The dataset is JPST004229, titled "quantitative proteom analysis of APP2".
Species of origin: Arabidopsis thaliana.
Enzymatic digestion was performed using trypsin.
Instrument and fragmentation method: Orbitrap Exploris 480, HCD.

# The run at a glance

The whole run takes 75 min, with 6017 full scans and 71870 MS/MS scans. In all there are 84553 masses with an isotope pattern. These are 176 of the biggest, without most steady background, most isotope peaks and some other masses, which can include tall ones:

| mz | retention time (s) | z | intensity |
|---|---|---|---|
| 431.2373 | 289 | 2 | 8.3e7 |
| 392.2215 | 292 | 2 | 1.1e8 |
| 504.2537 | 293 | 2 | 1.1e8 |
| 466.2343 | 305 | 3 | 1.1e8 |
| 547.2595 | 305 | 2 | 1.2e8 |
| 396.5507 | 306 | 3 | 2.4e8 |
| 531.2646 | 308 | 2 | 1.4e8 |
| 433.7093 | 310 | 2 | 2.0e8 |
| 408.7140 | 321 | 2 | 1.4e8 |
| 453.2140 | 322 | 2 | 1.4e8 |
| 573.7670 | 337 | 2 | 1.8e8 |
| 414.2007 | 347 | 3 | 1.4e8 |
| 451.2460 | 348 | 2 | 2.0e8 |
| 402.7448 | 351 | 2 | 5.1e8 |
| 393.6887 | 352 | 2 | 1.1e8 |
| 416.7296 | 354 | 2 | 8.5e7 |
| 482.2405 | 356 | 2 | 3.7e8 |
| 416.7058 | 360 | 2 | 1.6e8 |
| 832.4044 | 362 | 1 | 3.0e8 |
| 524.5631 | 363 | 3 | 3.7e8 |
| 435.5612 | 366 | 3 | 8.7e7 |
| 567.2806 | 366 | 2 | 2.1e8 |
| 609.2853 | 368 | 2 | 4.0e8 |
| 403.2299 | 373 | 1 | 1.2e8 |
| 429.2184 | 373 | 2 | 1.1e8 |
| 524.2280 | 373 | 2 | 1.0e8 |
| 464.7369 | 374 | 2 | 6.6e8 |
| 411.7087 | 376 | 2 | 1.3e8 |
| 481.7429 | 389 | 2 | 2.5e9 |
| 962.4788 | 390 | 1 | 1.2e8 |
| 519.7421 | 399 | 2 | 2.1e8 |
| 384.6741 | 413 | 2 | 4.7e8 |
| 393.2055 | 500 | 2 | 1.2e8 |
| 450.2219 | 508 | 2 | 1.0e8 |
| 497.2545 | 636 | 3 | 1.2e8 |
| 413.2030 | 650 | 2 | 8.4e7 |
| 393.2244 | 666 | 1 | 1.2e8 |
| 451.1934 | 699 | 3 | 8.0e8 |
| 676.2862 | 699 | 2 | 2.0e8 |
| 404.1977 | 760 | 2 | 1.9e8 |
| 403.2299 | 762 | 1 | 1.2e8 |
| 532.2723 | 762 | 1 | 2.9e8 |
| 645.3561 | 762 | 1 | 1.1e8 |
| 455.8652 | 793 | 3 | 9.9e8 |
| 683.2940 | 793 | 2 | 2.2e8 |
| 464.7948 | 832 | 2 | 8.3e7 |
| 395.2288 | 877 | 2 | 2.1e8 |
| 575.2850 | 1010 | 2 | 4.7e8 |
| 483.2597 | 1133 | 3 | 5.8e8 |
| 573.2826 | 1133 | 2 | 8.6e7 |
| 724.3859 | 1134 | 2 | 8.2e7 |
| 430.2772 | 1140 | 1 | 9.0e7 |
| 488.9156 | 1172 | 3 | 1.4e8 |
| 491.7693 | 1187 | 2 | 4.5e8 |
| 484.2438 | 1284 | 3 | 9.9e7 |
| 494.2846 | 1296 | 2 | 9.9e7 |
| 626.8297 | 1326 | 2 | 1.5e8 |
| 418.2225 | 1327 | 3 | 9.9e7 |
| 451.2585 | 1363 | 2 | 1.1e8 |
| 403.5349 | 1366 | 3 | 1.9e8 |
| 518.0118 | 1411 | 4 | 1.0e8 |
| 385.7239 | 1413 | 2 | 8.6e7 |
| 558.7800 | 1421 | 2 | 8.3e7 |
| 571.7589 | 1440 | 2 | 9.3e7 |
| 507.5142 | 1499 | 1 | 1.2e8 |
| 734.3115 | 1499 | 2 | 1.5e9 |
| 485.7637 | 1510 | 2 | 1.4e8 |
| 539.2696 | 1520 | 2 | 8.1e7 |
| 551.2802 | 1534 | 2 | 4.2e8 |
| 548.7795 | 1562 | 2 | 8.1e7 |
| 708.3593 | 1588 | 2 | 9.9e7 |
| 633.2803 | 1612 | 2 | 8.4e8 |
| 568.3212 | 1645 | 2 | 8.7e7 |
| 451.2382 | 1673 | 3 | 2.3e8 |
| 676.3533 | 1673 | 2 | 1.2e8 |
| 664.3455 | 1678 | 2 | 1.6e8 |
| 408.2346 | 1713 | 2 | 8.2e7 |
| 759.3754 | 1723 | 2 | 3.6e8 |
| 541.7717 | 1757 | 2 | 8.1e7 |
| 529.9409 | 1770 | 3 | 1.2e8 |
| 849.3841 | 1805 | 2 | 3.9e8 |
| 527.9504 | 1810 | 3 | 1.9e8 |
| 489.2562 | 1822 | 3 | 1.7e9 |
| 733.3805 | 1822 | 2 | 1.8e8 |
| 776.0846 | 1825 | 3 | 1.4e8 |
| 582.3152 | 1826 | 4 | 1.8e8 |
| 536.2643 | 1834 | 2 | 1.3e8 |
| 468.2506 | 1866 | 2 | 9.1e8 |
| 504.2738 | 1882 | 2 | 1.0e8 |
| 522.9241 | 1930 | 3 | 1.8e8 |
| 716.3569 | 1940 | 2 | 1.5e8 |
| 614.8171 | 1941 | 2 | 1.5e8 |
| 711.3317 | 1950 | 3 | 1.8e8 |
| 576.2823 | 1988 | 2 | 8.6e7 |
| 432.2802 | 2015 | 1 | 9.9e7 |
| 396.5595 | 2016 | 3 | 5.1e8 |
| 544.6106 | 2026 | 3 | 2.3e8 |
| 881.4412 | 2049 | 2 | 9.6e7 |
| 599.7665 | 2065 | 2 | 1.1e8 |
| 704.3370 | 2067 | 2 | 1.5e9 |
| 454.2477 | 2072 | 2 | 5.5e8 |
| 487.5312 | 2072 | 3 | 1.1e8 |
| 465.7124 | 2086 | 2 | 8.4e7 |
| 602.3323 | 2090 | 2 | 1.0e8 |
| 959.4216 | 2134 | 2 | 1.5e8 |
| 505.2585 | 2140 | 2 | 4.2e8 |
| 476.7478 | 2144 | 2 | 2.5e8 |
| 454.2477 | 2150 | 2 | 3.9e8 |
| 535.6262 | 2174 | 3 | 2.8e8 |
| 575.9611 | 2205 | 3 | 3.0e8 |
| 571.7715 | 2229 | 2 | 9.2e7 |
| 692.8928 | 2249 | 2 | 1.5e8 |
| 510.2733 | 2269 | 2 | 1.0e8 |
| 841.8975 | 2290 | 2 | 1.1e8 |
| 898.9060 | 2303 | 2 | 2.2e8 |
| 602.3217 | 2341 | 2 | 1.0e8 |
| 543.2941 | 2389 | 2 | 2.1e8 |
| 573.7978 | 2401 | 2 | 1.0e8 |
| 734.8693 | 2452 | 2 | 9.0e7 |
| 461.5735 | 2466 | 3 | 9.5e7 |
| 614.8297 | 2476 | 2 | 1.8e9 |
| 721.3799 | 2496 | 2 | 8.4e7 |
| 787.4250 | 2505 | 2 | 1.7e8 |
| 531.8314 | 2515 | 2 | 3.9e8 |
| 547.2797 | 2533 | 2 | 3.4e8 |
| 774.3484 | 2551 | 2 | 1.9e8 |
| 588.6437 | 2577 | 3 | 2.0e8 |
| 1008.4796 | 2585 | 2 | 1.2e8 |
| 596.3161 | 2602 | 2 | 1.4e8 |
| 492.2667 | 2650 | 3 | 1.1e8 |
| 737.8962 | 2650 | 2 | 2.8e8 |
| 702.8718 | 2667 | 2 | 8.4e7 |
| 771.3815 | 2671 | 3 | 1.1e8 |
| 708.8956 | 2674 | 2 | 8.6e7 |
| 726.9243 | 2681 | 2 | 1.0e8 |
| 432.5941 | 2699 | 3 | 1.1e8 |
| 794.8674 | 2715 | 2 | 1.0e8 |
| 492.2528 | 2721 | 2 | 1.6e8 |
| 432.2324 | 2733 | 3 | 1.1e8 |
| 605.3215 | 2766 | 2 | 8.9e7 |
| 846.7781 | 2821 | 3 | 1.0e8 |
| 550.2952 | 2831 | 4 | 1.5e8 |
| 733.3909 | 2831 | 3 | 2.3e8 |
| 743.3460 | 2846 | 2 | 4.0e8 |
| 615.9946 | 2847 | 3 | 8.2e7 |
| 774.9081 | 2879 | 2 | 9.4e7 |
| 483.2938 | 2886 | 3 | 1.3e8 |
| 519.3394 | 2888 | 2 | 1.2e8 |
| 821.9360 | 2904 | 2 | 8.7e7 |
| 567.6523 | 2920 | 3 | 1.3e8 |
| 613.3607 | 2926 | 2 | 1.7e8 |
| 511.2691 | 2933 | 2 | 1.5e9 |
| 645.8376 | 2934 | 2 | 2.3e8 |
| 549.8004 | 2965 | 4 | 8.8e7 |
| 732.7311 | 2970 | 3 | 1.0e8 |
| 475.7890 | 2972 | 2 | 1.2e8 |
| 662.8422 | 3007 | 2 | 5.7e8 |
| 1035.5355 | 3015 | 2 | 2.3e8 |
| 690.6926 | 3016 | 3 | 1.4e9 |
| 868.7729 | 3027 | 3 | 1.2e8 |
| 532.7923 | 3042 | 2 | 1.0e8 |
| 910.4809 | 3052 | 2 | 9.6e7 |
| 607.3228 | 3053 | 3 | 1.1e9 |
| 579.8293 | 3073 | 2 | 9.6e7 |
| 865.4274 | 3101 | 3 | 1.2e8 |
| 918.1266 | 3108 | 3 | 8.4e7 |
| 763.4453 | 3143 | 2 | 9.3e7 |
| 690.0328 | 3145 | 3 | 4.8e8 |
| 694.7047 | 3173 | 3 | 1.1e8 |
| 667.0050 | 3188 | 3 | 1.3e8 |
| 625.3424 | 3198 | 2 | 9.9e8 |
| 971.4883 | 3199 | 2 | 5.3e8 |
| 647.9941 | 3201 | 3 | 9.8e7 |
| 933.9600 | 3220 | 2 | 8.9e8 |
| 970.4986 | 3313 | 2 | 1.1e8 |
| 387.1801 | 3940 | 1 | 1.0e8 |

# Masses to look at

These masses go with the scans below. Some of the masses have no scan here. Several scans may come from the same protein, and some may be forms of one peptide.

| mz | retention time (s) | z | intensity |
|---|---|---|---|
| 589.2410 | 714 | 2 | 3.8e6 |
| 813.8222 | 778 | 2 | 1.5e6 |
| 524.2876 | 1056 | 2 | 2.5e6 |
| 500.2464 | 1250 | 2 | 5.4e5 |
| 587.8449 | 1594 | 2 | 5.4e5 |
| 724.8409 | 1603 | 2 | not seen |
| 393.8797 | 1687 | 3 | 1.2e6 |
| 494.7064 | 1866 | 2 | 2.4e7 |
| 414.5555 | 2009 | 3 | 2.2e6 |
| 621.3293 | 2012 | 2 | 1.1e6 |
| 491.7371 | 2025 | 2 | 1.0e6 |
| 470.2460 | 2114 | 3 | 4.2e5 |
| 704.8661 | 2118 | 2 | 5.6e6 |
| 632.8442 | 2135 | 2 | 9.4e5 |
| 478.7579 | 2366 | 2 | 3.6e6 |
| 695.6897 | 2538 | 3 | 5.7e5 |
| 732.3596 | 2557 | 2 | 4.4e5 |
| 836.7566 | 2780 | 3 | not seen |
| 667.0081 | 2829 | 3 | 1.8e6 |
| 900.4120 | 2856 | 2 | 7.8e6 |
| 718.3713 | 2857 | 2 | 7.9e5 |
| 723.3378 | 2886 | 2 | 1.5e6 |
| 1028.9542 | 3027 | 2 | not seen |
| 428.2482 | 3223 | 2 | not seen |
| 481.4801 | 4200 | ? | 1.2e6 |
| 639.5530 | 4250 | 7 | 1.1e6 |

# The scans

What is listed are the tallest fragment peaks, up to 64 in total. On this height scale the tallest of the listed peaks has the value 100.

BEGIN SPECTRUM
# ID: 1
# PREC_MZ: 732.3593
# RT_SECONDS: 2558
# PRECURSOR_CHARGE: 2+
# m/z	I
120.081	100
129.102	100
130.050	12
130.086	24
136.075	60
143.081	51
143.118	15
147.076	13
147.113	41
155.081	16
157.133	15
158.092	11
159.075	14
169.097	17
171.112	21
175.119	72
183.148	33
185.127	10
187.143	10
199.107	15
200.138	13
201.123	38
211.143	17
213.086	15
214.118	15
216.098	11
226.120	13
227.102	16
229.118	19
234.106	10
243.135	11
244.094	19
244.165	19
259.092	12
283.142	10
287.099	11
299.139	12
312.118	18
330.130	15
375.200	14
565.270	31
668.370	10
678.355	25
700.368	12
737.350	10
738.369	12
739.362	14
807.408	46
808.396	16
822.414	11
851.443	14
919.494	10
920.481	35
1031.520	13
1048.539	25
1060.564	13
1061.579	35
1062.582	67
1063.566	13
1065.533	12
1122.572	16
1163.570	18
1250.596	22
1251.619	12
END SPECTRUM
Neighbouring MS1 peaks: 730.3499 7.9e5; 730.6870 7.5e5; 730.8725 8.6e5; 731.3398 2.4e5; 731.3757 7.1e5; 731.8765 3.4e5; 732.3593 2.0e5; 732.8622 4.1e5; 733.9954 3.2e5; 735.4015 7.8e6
Best match: AAASDQLEIW[+3.9949]AER [probable]
Annotated peaks:
175.119  y_1
375.200  y_3
565.270  y_4
678.355  y_5
920.481  y_7
1048.539  y_8
1163.570  y_9
1250.596  y_10
143.081  b_2
214.118  b_3
158.092  y_1-NH3
1031.520  y_8-NH3
283.142  b_4-H2O

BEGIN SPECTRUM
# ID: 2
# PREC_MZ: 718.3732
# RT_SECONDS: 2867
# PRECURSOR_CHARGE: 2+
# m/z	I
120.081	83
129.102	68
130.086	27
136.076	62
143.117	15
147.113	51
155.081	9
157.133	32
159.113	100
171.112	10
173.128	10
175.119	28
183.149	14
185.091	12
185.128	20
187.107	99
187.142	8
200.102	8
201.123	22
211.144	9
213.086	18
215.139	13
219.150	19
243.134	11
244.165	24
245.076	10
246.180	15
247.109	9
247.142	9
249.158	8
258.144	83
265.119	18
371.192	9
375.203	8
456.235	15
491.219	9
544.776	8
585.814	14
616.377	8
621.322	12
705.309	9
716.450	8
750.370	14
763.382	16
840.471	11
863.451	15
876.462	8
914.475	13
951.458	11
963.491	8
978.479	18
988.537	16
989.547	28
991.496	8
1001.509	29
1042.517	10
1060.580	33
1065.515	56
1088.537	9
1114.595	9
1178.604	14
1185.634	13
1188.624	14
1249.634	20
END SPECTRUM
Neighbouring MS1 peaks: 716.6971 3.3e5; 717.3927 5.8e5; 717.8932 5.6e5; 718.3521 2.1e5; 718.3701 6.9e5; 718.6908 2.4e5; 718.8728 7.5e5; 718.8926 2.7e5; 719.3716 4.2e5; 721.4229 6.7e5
Best match: SVALSDLEM[+15.9949]EVVK [confident]
Annotated peaks:
147.113  y_1
246.180  y_2
621.322  y_5
750.370  y_6
863.451  y_7
978.479  y_8
1065.515  y_9
1178.604  y_10
1249.634  y_11
187.107  b_2
258.144  b_3
129.102  y_1-H2O
130.086  y_1-NH3
914.475  y_8-CH4SO
1001.509  y_9-CH4SO
1114.595  y_10-CH4SO
1185.634  y_11-CH4SO
159.113  a_2

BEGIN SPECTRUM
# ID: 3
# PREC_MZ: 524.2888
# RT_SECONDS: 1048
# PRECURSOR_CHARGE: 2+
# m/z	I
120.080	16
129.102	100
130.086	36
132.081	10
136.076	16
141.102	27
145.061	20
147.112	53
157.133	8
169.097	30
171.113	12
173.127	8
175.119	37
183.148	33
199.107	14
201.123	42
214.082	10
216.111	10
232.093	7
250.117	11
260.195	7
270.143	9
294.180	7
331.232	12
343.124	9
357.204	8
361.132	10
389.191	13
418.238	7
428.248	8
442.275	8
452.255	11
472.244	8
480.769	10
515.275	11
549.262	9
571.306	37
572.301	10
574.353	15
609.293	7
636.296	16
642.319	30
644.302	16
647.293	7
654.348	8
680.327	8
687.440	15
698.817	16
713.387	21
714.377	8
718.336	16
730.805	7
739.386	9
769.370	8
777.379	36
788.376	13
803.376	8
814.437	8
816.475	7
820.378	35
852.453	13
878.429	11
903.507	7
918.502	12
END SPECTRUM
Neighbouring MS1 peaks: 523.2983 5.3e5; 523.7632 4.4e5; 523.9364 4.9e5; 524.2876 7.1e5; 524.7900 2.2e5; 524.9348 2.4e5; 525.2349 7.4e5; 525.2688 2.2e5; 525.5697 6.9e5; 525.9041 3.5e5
Best match: SGSEIKDALK [confident]
Annotated peaks:
147.112  y_1
260.195  y_2
331.232  y_3
574.353  y_5
687.440  y_6
816.475  y_7
903.507  y_8
452.255  y_8++
480.769  y_9++
145.061  b_2
232.093  b_3
361.132  b_4
788.376  b_8
129.102  y_1-H2O
130.086  y_1-NH3
428.248  y_4-H2O
214.082  b_3-H2O
343.124  b_4-H2O
515.275  p-H2O++

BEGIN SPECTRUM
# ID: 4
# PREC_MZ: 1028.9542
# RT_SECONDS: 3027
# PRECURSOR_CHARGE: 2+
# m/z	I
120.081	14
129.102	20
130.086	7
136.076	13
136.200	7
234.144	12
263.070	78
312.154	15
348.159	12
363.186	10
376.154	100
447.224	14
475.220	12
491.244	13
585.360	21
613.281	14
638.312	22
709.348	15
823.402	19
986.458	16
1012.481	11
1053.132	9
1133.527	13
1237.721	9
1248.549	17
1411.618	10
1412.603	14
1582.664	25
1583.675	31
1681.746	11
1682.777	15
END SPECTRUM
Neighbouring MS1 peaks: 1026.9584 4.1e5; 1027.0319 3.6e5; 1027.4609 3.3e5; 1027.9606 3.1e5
Best match: M[+15.9949]DLVGNYDFYNAFQESK [confident]
Annotated peaks:
234.144  y_2
363.186  y_3
491.244  y_4
638.312  y_5
709.348  y_6
823.402  y_7
986.458  y_8
1133.527  y_9
1248.549  y_10
1411.618  y_11
1582.664  y_13
1681.746  y_14
263.070  b_2
376.154  b_3
475.220  b_4
129.102  y_1-H2O
130.086  y_1-NH3
312.154  b_3-CH4SO
348.159  a_3
447.224  a_4
120.081  immonium F
136.076  immonium Y
1583.675  y_13 M+1

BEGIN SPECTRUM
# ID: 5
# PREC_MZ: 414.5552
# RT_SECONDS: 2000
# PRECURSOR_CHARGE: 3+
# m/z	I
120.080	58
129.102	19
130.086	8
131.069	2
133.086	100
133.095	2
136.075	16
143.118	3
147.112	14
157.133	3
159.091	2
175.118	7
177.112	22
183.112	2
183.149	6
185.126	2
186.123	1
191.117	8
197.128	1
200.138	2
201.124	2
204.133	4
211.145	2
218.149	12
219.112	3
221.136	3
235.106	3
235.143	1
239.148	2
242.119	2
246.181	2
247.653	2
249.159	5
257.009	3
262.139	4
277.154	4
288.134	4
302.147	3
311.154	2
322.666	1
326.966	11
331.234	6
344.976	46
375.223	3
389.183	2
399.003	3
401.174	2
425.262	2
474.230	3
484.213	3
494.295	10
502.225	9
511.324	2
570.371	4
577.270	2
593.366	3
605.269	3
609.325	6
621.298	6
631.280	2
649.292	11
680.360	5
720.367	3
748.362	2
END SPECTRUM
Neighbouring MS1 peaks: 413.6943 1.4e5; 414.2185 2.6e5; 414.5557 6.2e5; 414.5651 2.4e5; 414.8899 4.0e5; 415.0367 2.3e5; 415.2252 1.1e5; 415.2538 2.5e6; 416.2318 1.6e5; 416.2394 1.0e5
Best match: ERDTFVYLAK [confident]
Annotated peaks:
147.112  y_1
218.149  y_2
331.234  y_3
494.295  y_4
247.653  y_4++
593.366  y_5
401.174  b_3
502.225  b_4
649.292  b_5
748.362  b_6
129.102  y_1-H2O
130.086  y_1-NH3
200.138  y_2-H2O
201.124  y_2-NH3
484.213  b_4-H2O
631.280  b_5-H2O
474.230  a_4
621.298  a_5
720.367  a_6
120.080  immonium F
136.075  immonium Y

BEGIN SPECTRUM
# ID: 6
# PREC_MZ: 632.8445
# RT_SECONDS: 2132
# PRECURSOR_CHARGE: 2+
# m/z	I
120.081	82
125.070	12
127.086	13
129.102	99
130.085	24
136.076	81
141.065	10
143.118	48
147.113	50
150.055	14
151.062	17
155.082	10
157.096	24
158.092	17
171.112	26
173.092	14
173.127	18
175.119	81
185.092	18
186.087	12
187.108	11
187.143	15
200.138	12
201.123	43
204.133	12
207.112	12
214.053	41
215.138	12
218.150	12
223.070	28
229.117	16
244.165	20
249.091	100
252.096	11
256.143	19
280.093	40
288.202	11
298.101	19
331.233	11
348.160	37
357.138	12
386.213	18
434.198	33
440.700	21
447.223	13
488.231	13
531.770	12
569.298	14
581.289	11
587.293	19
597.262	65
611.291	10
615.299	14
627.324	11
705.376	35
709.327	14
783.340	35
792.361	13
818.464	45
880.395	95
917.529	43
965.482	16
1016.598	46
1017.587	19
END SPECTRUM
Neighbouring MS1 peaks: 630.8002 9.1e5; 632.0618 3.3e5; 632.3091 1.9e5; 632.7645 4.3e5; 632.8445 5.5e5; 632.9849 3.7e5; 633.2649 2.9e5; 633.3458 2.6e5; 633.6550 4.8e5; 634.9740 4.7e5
Best match: TM[+15.9949]VVISSAELAK [confident]
Annotated peaks:
147.113  y_1
218.150  y_2
331.233  y_3
705.376  y_7
818.464  y_8
917.529  y_9
1016.598  y_10
249.091  b_2
348.160  b_3
447.223  b_4
129.102  y_1-H2O
130.085  y_1-NH3
200.138  y_2-H2O
201.123  y_2-NH3
185.092  b_2-CH4SO

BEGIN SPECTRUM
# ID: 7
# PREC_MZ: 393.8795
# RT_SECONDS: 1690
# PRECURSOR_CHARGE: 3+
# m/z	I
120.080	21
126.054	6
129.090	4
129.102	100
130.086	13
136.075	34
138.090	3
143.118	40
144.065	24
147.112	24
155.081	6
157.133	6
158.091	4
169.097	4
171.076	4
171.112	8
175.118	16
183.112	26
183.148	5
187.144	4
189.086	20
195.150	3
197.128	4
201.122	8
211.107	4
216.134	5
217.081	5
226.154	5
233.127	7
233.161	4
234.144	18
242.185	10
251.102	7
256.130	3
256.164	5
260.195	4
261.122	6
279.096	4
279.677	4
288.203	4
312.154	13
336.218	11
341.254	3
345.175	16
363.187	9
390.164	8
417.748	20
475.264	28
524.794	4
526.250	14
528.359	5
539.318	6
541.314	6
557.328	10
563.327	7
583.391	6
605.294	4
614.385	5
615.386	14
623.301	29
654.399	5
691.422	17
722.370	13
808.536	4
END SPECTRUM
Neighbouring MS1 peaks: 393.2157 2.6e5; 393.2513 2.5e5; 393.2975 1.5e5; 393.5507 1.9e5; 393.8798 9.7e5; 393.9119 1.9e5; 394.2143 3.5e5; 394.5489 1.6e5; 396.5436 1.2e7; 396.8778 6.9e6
Best match: DTLKVPYESK [likely]; DTIKVPYESK [unlikely]
Annotated peaks, assuming the first:
147.112  y_1
234.144  y_2
363.187  y_3
526.250  y_4
623.301  y_5
312.154  y_5++
722.370  y_6
217.081  b_2
557.328  b_5
129.102  y_1-H2O
130.086  y_1-NH3
216.134  y_2-H2O
345.175  y_3-H2O
605.294  y_5-H2O
539.318  b_5-H2O
189.086  a_2
341.254  int. LKV
390.164  int. PYE
136.075  immonium Y

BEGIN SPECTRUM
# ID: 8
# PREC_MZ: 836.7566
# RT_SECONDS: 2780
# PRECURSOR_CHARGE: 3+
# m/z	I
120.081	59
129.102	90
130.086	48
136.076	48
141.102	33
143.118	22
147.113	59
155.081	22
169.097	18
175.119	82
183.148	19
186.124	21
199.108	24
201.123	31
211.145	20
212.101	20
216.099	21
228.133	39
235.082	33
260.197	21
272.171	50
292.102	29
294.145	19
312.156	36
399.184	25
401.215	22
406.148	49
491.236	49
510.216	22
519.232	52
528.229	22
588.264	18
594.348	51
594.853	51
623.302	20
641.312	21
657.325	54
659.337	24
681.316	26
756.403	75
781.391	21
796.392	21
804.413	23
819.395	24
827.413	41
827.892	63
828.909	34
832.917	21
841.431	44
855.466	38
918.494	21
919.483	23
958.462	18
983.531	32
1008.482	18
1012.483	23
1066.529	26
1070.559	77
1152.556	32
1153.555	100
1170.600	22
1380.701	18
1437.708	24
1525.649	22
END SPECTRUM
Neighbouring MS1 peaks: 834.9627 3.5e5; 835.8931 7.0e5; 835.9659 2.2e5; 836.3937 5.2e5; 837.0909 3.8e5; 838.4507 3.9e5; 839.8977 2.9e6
Best match: ESIDTLPAPATENVSQVVQQEPR [probable]
Annotated peaks:
175.119  y_1
272.171  y_2
401.215  y_3
657.325  y_5
756.403  y_6
855.466  y_7
983.531  y_8
1070.559  y_9
841.431  y_15++
659.337  b_6
827.413  b_8
832.917  y_15-NH3++
312.156  b_3-H2O
528.229  b_5-H2O
641.312  b_6-H2O

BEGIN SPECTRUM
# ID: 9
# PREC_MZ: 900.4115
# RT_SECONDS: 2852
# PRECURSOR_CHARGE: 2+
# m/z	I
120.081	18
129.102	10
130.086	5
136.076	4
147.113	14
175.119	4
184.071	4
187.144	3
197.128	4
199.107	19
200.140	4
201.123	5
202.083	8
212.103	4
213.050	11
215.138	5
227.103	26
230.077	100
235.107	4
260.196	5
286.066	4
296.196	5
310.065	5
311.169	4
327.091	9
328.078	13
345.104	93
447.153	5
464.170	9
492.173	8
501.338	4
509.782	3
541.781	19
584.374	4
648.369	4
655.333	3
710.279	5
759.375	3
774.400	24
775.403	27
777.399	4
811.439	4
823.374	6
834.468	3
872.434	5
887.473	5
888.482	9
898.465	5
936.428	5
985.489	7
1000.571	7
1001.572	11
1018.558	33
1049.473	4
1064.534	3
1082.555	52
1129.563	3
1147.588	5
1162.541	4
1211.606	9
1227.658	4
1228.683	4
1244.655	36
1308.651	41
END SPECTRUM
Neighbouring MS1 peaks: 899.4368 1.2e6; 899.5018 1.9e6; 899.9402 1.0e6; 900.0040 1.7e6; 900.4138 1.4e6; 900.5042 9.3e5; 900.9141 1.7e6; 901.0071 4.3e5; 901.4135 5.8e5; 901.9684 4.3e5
Best match: NDDFPEPSSYM[+15.9949]QLLK [confident]
Annotated peaks:
147.113  y_1
260.196  y_2
501.338  y_4
648.369  y_5
811.439  y_6
898.465  y_7
1082.555  y_9
541.781  y_9++
1211.606  y_10
1308.651  y_11
230.077  b_2
345.104  b_3
492.173  b_4
129.102  y_1-H2O
130.086  y_1-NH3
584.374  y_5-CH4SO
834.468  y_7-CH4SO
1018.558  y_9-CH4SO
509.782  y_9-CH4SO++
1244.655  y_11-CH4SO
213.050  b_2-NH3
327.091  b_3-H2O
328.078  b_3-NH3
202.083  a_2
199.107  int. PE-CO
227.103  int. PE
710.279  int. PSSYM[+15.9949]Q
120.081  immonium F
136.076  immonium Y

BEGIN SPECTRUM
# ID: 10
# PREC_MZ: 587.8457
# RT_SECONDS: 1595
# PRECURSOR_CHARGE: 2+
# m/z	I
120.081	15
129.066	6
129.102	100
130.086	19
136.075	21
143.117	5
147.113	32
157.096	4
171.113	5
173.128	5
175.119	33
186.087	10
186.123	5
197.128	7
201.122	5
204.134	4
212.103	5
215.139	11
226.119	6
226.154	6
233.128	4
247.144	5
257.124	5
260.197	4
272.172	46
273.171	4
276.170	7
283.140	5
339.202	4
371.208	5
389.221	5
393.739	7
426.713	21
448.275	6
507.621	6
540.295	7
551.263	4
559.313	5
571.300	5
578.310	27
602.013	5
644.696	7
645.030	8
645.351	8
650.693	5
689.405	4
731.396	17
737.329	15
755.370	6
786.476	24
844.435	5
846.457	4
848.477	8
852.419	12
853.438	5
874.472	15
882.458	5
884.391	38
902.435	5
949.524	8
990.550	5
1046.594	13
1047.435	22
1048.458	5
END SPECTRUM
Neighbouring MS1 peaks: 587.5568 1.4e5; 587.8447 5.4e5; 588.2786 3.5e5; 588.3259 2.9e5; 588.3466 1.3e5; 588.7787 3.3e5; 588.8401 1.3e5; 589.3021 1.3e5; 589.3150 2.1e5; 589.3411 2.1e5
Best match: KPYPGAISTLK [confident]
Annotated peaks:
147.113  y_1
260.197  y_2
448.275  y_4
786.476  y_8
393.739  y_8++
949.524  y_9
1046.594  y_10
226.154  b_2
389.221  b_3
129.102  y_1-H2O
130.086  y_1-NH3
371.208  b_3-H2O
226.119  int. PGA
339.202  int. PGAI
136.075  immonium Y

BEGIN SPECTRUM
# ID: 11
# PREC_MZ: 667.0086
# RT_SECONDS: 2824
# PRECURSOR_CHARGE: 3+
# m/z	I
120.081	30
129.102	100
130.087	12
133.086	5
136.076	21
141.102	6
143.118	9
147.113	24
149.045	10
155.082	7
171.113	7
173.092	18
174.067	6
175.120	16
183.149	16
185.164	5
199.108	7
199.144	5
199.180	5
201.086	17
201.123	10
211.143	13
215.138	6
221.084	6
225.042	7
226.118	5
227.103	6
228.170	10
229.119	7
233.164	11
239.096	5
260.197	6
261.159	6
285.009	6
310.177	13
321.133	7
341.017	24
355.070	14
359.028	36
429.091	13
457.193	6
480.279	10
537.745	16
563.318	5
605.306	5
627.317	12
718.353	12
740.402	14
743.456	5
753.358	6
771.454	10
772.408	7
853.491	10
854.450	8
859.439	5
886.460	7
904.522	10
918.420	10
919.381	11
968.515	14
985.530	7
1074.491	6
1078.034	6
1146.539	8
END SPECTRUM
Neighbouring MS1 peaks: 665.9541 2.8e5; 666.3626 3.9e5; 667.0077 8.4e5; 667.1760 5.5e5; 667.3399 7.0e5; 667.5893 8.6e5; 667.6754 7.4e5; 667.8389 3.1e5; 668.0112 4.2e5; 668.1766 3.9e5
Best match: VKPETESM[+15.9949]IDLLM[+15.9949]GIYK [confident]
Annotated peaks:
147.113  y_1
310.177  y_2
480.279  y_4
627.317  y_5
740.402  y_6
853.491  y_7
968.515  y_8
228.170  b_2
918.420  b_8
1146.539  b_10
129.102  y_1-H2O
130.087  y_1-NH3
563.318  y_5-CH4SO
211.143  b_2-NH3
457.193  int. PETE
136.076  immonium Y

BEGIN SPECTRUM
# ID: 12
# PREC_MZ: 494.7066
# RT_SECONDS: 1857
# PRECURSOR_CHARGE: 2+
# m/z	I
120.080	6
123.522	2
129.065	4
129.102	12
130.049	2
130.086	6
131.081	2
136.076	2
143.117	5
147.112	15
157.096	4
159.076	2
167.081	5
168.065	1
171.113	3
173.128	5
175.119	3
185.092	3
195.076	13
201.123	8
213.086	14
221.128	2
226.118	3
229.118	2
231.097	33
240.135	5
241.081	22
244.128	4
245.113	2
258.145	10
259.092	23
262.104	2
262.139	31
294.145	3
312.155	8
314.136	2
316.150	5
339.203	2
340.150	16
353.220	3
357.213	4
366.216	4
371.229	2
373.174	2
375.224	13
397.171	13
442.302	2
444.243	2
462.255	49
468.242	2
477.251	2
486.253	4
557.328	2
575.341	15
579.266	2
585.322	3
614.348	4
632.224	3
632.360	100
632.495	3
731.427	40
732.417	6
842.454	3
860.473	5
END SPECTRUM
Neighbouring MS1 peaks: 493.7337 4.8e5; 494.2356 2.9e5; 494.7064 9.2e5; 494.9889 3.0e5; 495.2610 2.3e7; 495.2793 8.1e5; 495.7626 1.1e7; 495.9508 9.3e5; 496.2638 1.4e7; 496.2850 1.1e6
Best match: no peptide assigned
A peptide near this m/z would explain some peaks: EEVGLSLDK (2+, m/z 495.26): y_1 147.112, b_2 259.092, y_2 262.139, y_3 375.224, y_4 462.255, y_5 575.341, y_6 632.360, y_7 731.427, y_8 860.473

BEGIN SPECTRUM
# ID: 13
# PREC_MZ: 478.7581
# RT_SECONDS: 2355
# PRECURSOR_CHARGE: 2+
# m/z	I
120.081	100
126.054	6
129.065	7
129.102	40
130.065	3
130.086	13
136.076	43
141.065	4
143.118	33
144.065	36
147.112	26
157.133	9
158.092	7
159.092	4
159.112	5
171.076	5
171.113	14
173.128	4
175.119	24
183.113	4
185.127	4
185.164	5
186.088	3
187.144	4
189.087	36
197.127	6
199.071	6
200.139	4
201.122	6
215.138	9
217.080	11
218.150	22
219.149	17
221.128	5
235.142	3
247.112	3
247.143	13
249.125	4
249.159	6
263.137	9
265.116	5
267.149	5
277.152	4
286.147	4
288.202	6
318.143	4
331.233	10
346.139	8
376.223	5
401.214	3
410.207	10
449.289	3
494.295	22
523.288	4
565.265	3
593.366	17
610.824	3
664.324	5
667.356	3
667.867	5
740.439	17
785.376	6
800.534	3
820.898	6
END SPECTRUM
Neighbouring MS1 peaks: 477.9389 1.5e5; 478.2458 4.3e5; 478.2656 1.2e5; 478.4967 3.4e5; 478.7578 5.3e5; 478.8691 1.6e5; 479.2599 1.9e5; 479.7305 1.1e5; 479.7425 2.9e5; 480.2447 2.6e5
Relative to scan 5, the neutral mass is about 285.14 Da lighter. Shared peaks include that scan's y_1, y_2, y_3, y_4 and y_5. Shifted by that mass: that scan's b_4 to 217.080 (b_2 here).
Best match: DTFVYLAK [confident]
Annotated peaks:
147.112  y_1
218.150  y_2
331.233  y_3
494.295  y_4
593.366  y_5
740.439  y_6
217.080  b_2
129.102  y_1-H2O
130.086  y_1-NH3
200.139  y_2-H2O
201.122  y_2-NH3
199.071  b_2-H2O
346.139  b_3-H2O
189.087  a_2
157.133  int. LA-CO
185.127  int. LA
219.149  int. FV-CO
221.128  int. TF-CO
235.142  int. VY-CO
247.143  int. FV
249.125  int. TF
249.159  int. YL-CO
263.137  int. VY
277.152  int. YL
376.223  int. VYL
410.207  int. FVY
523.288  int. FVYL
120.081  immonium F
136.076  immonium Y

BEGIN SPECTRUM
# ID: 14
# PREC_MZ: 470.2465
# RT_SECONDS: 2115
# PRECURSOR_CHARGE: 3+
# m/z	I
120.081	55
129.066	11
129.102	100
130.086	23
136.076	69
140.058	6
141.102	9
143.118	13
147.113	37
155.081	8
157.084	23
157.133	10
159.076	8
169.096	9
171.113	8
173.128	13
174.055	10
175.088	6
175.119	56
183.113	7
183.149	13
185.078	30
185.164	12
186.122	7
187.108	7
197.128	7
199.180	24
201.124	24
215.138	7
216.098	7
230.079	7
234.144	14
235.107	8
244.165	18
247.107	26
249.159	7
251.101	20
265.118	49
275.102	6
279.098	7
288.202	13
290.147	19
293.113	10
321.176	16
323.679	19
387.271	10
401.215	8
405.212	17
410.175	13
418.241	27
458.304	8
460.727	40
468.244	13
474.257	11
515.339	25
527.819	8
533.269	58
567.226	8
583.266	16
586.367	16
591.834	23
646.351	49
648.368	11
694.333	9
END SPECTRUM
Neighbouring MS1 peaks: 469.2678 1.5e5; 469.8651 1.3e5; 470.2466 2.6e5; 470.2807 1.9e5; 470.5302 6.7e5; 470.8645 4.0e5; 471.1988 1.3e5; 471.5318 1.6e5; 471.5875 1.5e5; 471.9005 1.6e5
Best match: YM[+15.9949]VVQGEAGAVIR [confident]
Annotated peaks:
175.119  y_1
288.202  y_2
387.271  y_3
458.304  y_4
515.339  y_5
586.367  y_6
410.175  b_3
694.333  b_6
247.107  b_2-CH4SO
136.076  immonium Y

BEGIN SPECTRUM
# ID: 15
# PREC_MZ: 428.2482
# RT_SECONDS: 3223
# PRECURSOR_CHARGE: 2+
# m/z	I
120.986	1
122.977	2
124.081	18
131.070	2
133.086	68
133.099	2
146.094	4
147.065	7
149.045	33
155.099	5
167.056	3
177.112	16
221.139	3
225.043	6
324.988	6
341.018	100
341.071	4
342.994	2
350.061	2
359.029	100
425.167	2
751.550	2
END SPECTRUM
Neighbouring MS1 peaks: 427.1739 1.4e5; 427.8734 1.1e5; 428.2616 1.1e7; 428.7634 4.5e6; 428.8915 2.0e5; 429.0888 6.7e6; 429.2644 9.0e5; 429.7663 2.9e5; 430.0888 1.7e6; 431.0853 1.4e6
Best match: unidentified

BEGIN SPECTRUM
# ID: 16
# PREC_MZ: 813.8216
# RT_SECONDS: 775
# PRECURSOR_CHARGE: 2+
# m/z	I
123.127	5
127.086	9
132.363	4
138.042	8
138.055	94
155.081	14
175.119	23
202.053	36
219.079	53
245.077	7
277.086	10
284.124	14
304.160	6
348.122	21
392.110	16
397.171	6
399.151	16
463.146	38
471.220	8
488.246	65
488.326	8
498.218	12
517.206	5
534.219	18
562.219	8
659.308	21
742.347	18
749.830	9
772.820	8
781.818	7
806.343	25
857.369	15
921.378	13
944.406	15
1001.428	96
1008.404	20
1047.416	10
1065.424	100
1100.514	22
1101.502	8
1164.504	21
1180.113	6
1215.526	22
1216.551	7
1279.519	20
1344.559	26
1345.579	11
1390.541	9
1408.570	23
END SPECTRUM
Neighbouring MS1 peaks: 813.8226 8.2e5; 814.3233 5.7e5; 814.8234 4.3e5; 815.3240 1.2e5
Best match: AM[+15.9949]EDVGSDM[+15.9949]GNPSER [confident]
Annotated peaks:
175.119  y_1
304.160  y_2
488.246  y_4
659.308  y_6
806.343  y_7
921.378  y_8
1008.404  y_9
1065.424  y_10
1164.504  y_11
1279.519  y_12
1408.570  y_13
219.079  b_2
348.122  b_3
463.146  b_4
562.219  b_5
471.220  y_4-NH3
742.347  y_7-CH4SO
857.369  y_8-CH4SO
944.406  y_9-CH4SO
1001.428  y_10-CH4SO
1047.416  y_10-H2O
1215.526  y_12-CH4SO
1344.559  y_13-CH4SO
1390.541  y_13-H2O
155.081  b_2-CH4SO
284.124  b_3-CH4SO
399.151  b_4-CH4SO
498.218  b_5-CH4SO
534.219  a_5
781.818  p-CH4SO++
245.077  int. ED
277.086  int. M[+15.9949]E
392.110  int. M[+15.9949]ED

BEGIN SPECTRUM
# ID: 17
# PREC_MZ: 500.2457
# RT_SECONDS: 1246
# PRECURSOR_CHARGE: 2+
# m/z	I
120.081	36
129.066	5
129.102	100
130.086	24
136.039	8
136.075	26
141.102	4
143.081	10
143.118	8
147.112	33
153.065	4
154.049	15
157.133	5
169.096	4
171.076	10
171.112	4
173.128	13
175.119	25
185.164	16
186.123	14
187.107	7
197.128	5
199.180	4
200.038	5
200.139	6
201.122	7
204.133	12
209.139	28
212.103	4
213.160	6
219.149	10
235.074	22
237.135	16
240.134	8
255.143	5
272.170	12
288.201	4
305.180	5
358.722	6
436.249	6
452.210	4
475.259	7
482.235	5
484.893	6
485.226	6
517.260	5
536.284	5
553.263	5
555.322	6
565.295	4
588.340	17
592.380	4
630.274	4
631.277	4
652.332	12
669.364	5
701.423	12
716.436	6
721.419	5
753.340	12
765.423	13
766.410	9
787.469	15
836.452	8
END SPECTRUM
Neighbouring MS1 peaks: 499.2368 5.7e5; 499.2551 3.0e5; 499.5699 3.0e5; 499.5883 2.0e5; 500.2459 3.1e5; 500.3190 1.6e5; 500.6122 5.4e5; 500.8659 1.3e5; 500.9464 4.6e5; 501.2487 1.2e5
Best match: SM[+15.9949]LSIM[+15.9949]ASK [confident]
Annotated peaks:
147.112  y_1
305.180  y_3
452.210  y_4
565.295  y_5
652.332  y_6
765.423  y_7
235.074  b_2
129.102  y_1-H2O
130.086  y_1-NH3
171.076  b_2-CH4SO

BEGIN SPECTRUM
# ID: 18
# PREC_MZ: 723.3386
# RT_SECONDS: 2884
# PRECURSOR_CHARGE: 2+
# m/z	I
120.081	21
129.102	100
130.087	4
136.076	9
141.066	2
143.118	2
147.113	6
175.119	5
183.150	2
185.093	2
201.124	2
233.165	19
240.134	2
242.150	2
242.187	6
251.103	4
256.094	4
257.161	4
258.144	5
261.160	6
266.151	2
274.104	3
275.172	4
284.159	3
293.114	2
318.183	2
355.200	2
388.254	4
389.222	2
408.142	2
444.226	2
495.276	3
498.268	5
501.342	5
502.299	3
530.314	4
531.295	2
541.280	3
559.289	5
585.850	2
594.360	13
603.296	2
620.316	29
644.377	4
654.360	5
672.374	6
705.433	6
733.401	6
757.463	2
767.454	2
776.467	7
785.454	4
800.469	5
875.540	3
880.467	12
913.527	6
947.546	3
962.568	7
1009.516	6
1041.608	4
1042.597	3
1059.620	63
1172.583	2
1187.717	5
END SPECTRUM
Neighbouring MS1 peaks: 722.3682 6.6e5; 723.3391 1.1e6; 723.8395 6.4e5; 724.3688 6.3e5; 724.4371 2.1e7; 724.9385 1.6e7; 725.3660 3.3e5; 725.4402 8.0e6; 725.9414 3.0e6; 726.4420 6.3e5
Best match: GTDYEFIPFGSGR [confident]
Annotated peaks:
175.119  y_1
620.316  y_6
733.401  y_7
880.467  y_8
1009.516  y_9
1172.583  y_10
274.104  b_3
603.296  y_6-NH3
141.066  b_2-H2O
256.094  b_3-H2O
408.142  int. DYE
120.081  immonium F
136.076  immonium Y

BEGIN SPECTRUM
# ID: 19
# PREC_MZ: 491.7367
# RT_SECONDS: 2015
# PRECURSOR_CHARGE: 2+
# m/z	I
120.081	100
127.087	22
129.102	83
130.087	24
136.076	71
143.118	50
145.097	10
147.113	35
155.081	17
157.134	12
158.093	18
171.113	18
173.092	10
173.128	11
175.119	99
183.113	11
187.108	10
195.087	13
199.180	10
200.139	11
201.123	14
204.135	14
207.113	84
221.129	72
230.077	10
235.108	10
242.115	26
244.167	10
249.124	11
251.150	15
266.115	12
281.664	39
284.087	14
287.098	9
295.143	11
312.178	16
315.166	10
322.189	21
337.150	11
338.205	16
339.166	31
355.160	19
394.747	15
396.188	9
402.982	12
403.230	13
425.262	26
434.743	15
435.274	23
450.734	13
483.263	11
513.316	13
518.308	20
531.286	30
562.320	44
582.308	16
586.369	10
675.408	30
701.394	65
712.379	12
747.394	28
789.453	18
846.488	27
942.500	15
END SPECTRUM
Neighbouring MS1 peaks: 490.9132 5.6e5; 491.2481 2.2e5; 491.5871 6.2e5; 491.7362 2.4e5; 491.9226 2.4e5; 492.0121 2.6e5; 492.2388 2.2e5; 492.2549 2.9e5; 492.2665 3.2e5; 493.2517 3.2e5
Best match: EGDVM[+15.9949]LFR [confident]
Annotated peaks:
175.119  y_1
322.189  y_2
435.274  y_3
582.308  y_4
158.093  y_1-NH3
518.308  y_4-CH4SO
284.087  b_3-H2O
120.081  immonium F

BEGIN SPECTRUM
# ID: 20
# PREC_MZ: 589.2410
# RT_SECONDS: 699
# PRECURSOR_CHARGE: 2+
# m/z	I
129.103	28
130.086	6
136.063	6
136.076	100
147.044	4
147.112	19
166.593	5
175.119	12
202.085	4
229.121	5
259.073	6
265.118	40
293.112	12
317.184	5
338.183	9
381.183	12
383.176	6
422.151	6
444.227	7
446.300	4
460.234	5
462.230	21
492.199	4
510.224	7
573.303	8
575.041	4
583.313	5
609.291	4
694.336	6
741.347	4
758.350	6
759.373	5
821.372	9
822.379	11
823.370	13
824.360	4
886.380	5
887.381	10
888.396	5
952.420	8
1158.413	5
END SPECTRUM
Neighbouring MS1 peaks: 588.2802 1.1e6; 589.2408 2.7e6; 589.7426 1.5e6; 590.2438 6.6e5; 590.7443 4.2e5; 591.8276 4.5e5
Best match: YEEM[+15.9949]VESM[+15.9949]K [confident]
Annotated peaks:
147.112  y_1
381.183  y_3
510.224  y_4
609.291  y_5
293.112  b_2
422.151  b_3
129.103  y_1-H2O
130.086  y_1-NH3
317.184  y_3-CH4SO
821.372  y_7-CH4SO
265.118  a_2
136.076  immonium Y

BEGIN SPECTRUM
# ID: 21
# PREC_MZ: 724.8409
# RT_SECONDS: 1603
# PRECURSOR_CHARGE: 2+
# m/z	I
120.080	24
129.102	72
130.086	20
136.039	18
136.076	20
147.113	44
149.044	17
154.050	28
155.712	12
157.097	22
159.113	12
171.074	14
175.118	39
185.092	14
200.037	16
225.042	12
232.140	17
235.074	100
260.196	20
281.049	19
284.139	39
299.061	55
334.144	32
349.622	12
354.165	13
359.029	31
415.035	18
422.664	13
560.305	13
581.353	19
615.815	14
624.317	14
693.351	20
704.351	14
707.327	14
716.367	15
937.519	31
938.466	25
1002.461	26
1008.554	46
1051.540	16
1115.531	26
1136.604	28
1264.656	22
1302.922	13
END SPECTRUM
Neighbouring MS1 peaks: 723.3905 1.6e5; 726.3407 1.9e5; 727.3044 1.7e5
Best match: SM[+15.9949]VIDM[+15.9949]EDHVLK [probable]
Annotated peaks:
147.113  y_1
260.196  y_2
1002.461  y_8
1115.531  y_9
235.074  b_2
334.144  b_3
129.102  y_1-H2O
130.086  y_1-NH3
1051.540  y_9-CH4SO
171.074  b_2-CH4SO

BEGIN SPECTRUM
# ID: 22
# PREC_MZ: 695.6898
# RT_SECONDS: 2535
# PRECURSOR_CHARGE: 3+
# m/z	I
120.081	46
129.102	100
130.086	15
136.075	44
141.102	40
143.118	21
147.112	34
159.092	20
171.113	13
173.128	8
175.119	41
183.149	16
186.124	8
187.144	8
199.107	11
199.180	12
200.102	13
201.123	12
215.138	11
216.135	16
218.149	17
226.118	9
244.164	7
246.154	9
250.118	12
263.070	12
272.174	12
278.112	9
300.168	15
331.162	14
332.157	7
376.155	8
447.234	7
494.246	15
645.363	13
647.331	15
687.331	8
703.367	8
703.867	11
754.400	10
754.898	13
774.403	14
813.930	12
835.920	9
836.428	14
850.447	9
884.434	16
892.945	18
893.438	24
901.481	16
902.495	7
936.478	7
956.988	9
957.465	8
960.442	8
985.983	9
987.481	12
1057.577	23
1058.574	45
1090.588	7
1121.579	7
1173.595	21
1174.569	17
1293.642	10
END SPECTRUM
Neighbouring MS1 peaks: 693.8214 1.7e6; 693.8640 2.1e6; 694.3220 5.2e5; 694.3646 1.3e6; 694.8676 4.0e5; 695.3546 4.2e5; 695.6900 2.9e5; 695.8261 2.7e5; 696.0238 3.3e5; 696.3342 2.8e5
Best match: IWNYTLGDGKEEVFKER selected as M+1 [confident]
Annotated peaks:
175.119  y_1
936.478  y_7
1293.642  y_11
647.331  y_11++
703.867  y_12++
835.920  y_14++
892.945  y_15++
985.983  y_16++
300.168  b_2
884.434  y_15-NH3++
272.174  a_2
120.081  immonium F
136.075  immonium Y
159.092  immonium W
836.428  y_14++ M+1
893.438  y_15++ M+1

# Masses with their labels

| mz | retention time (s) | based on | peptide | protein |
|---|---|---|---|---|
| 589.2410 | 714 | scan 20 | YEEM[+15.9949]VESM[+15.9949]K | phosphoenolpyruvate carboxylase (A0A7G2EJX0) |
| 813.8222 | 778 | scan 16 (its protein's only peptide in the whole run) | AM[+15.9949]EDVGSDM[+15.9949]GNPSER | CYP19-3 (rests on one peptide) |
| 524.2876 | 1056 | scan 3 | SGSEIKDALK | CPFTSY |
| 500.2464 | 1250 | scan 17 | SM[+15.9949]LSIM[+15.9949]ASK | hypothetical protein (A0A7G2E0W2) |
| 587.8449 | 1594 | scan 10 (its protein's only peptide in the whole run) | KPYPGAISTLK | Uncharacterized protein At5g10460 (Q8RXZ5) (rests on one peptide) |
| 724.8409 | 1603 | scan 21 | SM[+15.9949]VIDM[+15.9949]EDHVLK | Bet v I/Major latex protein domain-containing protein (A0A654FB49) |
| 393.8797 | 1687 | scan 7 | DTLKVPYESK (I or L uncertain) | DGR2 (or a close relative) |
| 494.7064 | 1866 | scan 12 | unknown | - |
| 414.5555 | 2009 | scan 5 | ERDTFVYLAK | phosphoenolpyruvate carboxylase (A0A7G2EJX0) |
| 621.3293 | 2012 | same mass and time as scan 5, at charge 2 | ERDTFVYLAK | phosphoenolpyruvate carboxylase (A0A7G2EJX0) |
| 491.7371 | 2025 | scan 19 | EGDVM[+15.9949]LFR | ENGD-2 |
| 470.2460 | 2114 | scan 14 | YM[+15.9949]VVQGEAGAVIR | PRF2 |
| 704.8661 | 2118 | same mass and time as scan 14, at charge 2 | YM[+15.9949]VVQGEAGAVIR | PRF2 |
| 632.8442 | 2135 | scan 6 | TM[+15.9949]VVISSAELAK | CYP83A1 |
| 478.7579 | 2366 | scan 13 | DTFVYLAK | phosphoenolpyruvate carboxylase (A0A7G2EJX0) |
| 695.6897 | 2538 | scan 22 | IWNYTLGDGKEEVFKER selected as M+1 | Bet v I/Major latex protein domain-containing protein (A0A654FB49) |
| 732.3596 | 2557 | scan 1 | AAASDQLEIW[+3.9949]AER | CPFTSY |
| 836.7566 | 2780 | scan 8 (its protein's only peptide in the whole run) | ESIDTLPAPATENVSQVVQQEPR | VAR3 (rests on one peptide) |
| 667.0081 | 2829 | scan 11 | VKPETESM[+15.9949]IDLLM[+15.9949]GIYK | CYP83A1 |
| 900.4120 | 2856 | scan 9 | NDDFPEPSSYM[+15.9949]QLLK | Bet v I/Major latex protein domain-containing protein (A0A654FB49) |
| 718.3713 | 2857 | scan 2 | SVALSDLEM[+15.9949]EVVK | ENGD-2 |
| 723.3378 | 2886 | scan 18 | GTDYEFIPFGSGR | CYP83A1 |
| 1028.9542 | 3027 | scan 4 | M[+15.9949]DLVGNYDFYNAFQESK | hypothetical protein (A0A7G2E0W2) |
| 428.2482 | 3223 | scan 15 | unknown | - |
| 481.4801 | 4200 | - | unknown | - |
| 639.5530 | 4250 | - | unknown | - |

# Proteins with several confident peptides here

- Scans 1 and 3: 2 peptides of Cell division protein FtsY homolog, chloroplastic (CPFTSY, O80842). These scans cover residues 132-141 and 205-217 of its 366 residues.
- Scans 2 and 19: 2 peptides of Obg-like ATPase 1 (ENGD-2, F4I3J0). These scans cover residues 235-247 and 411-418 of its 421 residues.
- Scans 4 and 17: 2 peptides of hypothetical protein (AT9943_LOCUS3214, A0A7G2E0W2). These scans cover residues 145-153 and 209-225 of its 516 residues.
- Scans 5, 13 and 20: 3 peptides of phosphoenolpyruvate carboxylase (AT9943_LOCUS9249, A0A7G2EJX0). These scans cover residues 964-973 and 981-989 of its 1221 residues.
- Scans 6, 11 and 18: 3 peptides of Cytochrome P450 83A1 (CYP83A1, P48421). These scans cover residues 74-85, 261-277 and 427-439 of its 502 residues.
- Scans 9, 21 and 22: 3 peptides of Bet v I/Major latex protein domain-containing protein (AN1_LOCUS14129, A0A654FB49). These scans cover residues 57-73 and 125-151 of its 152 residues.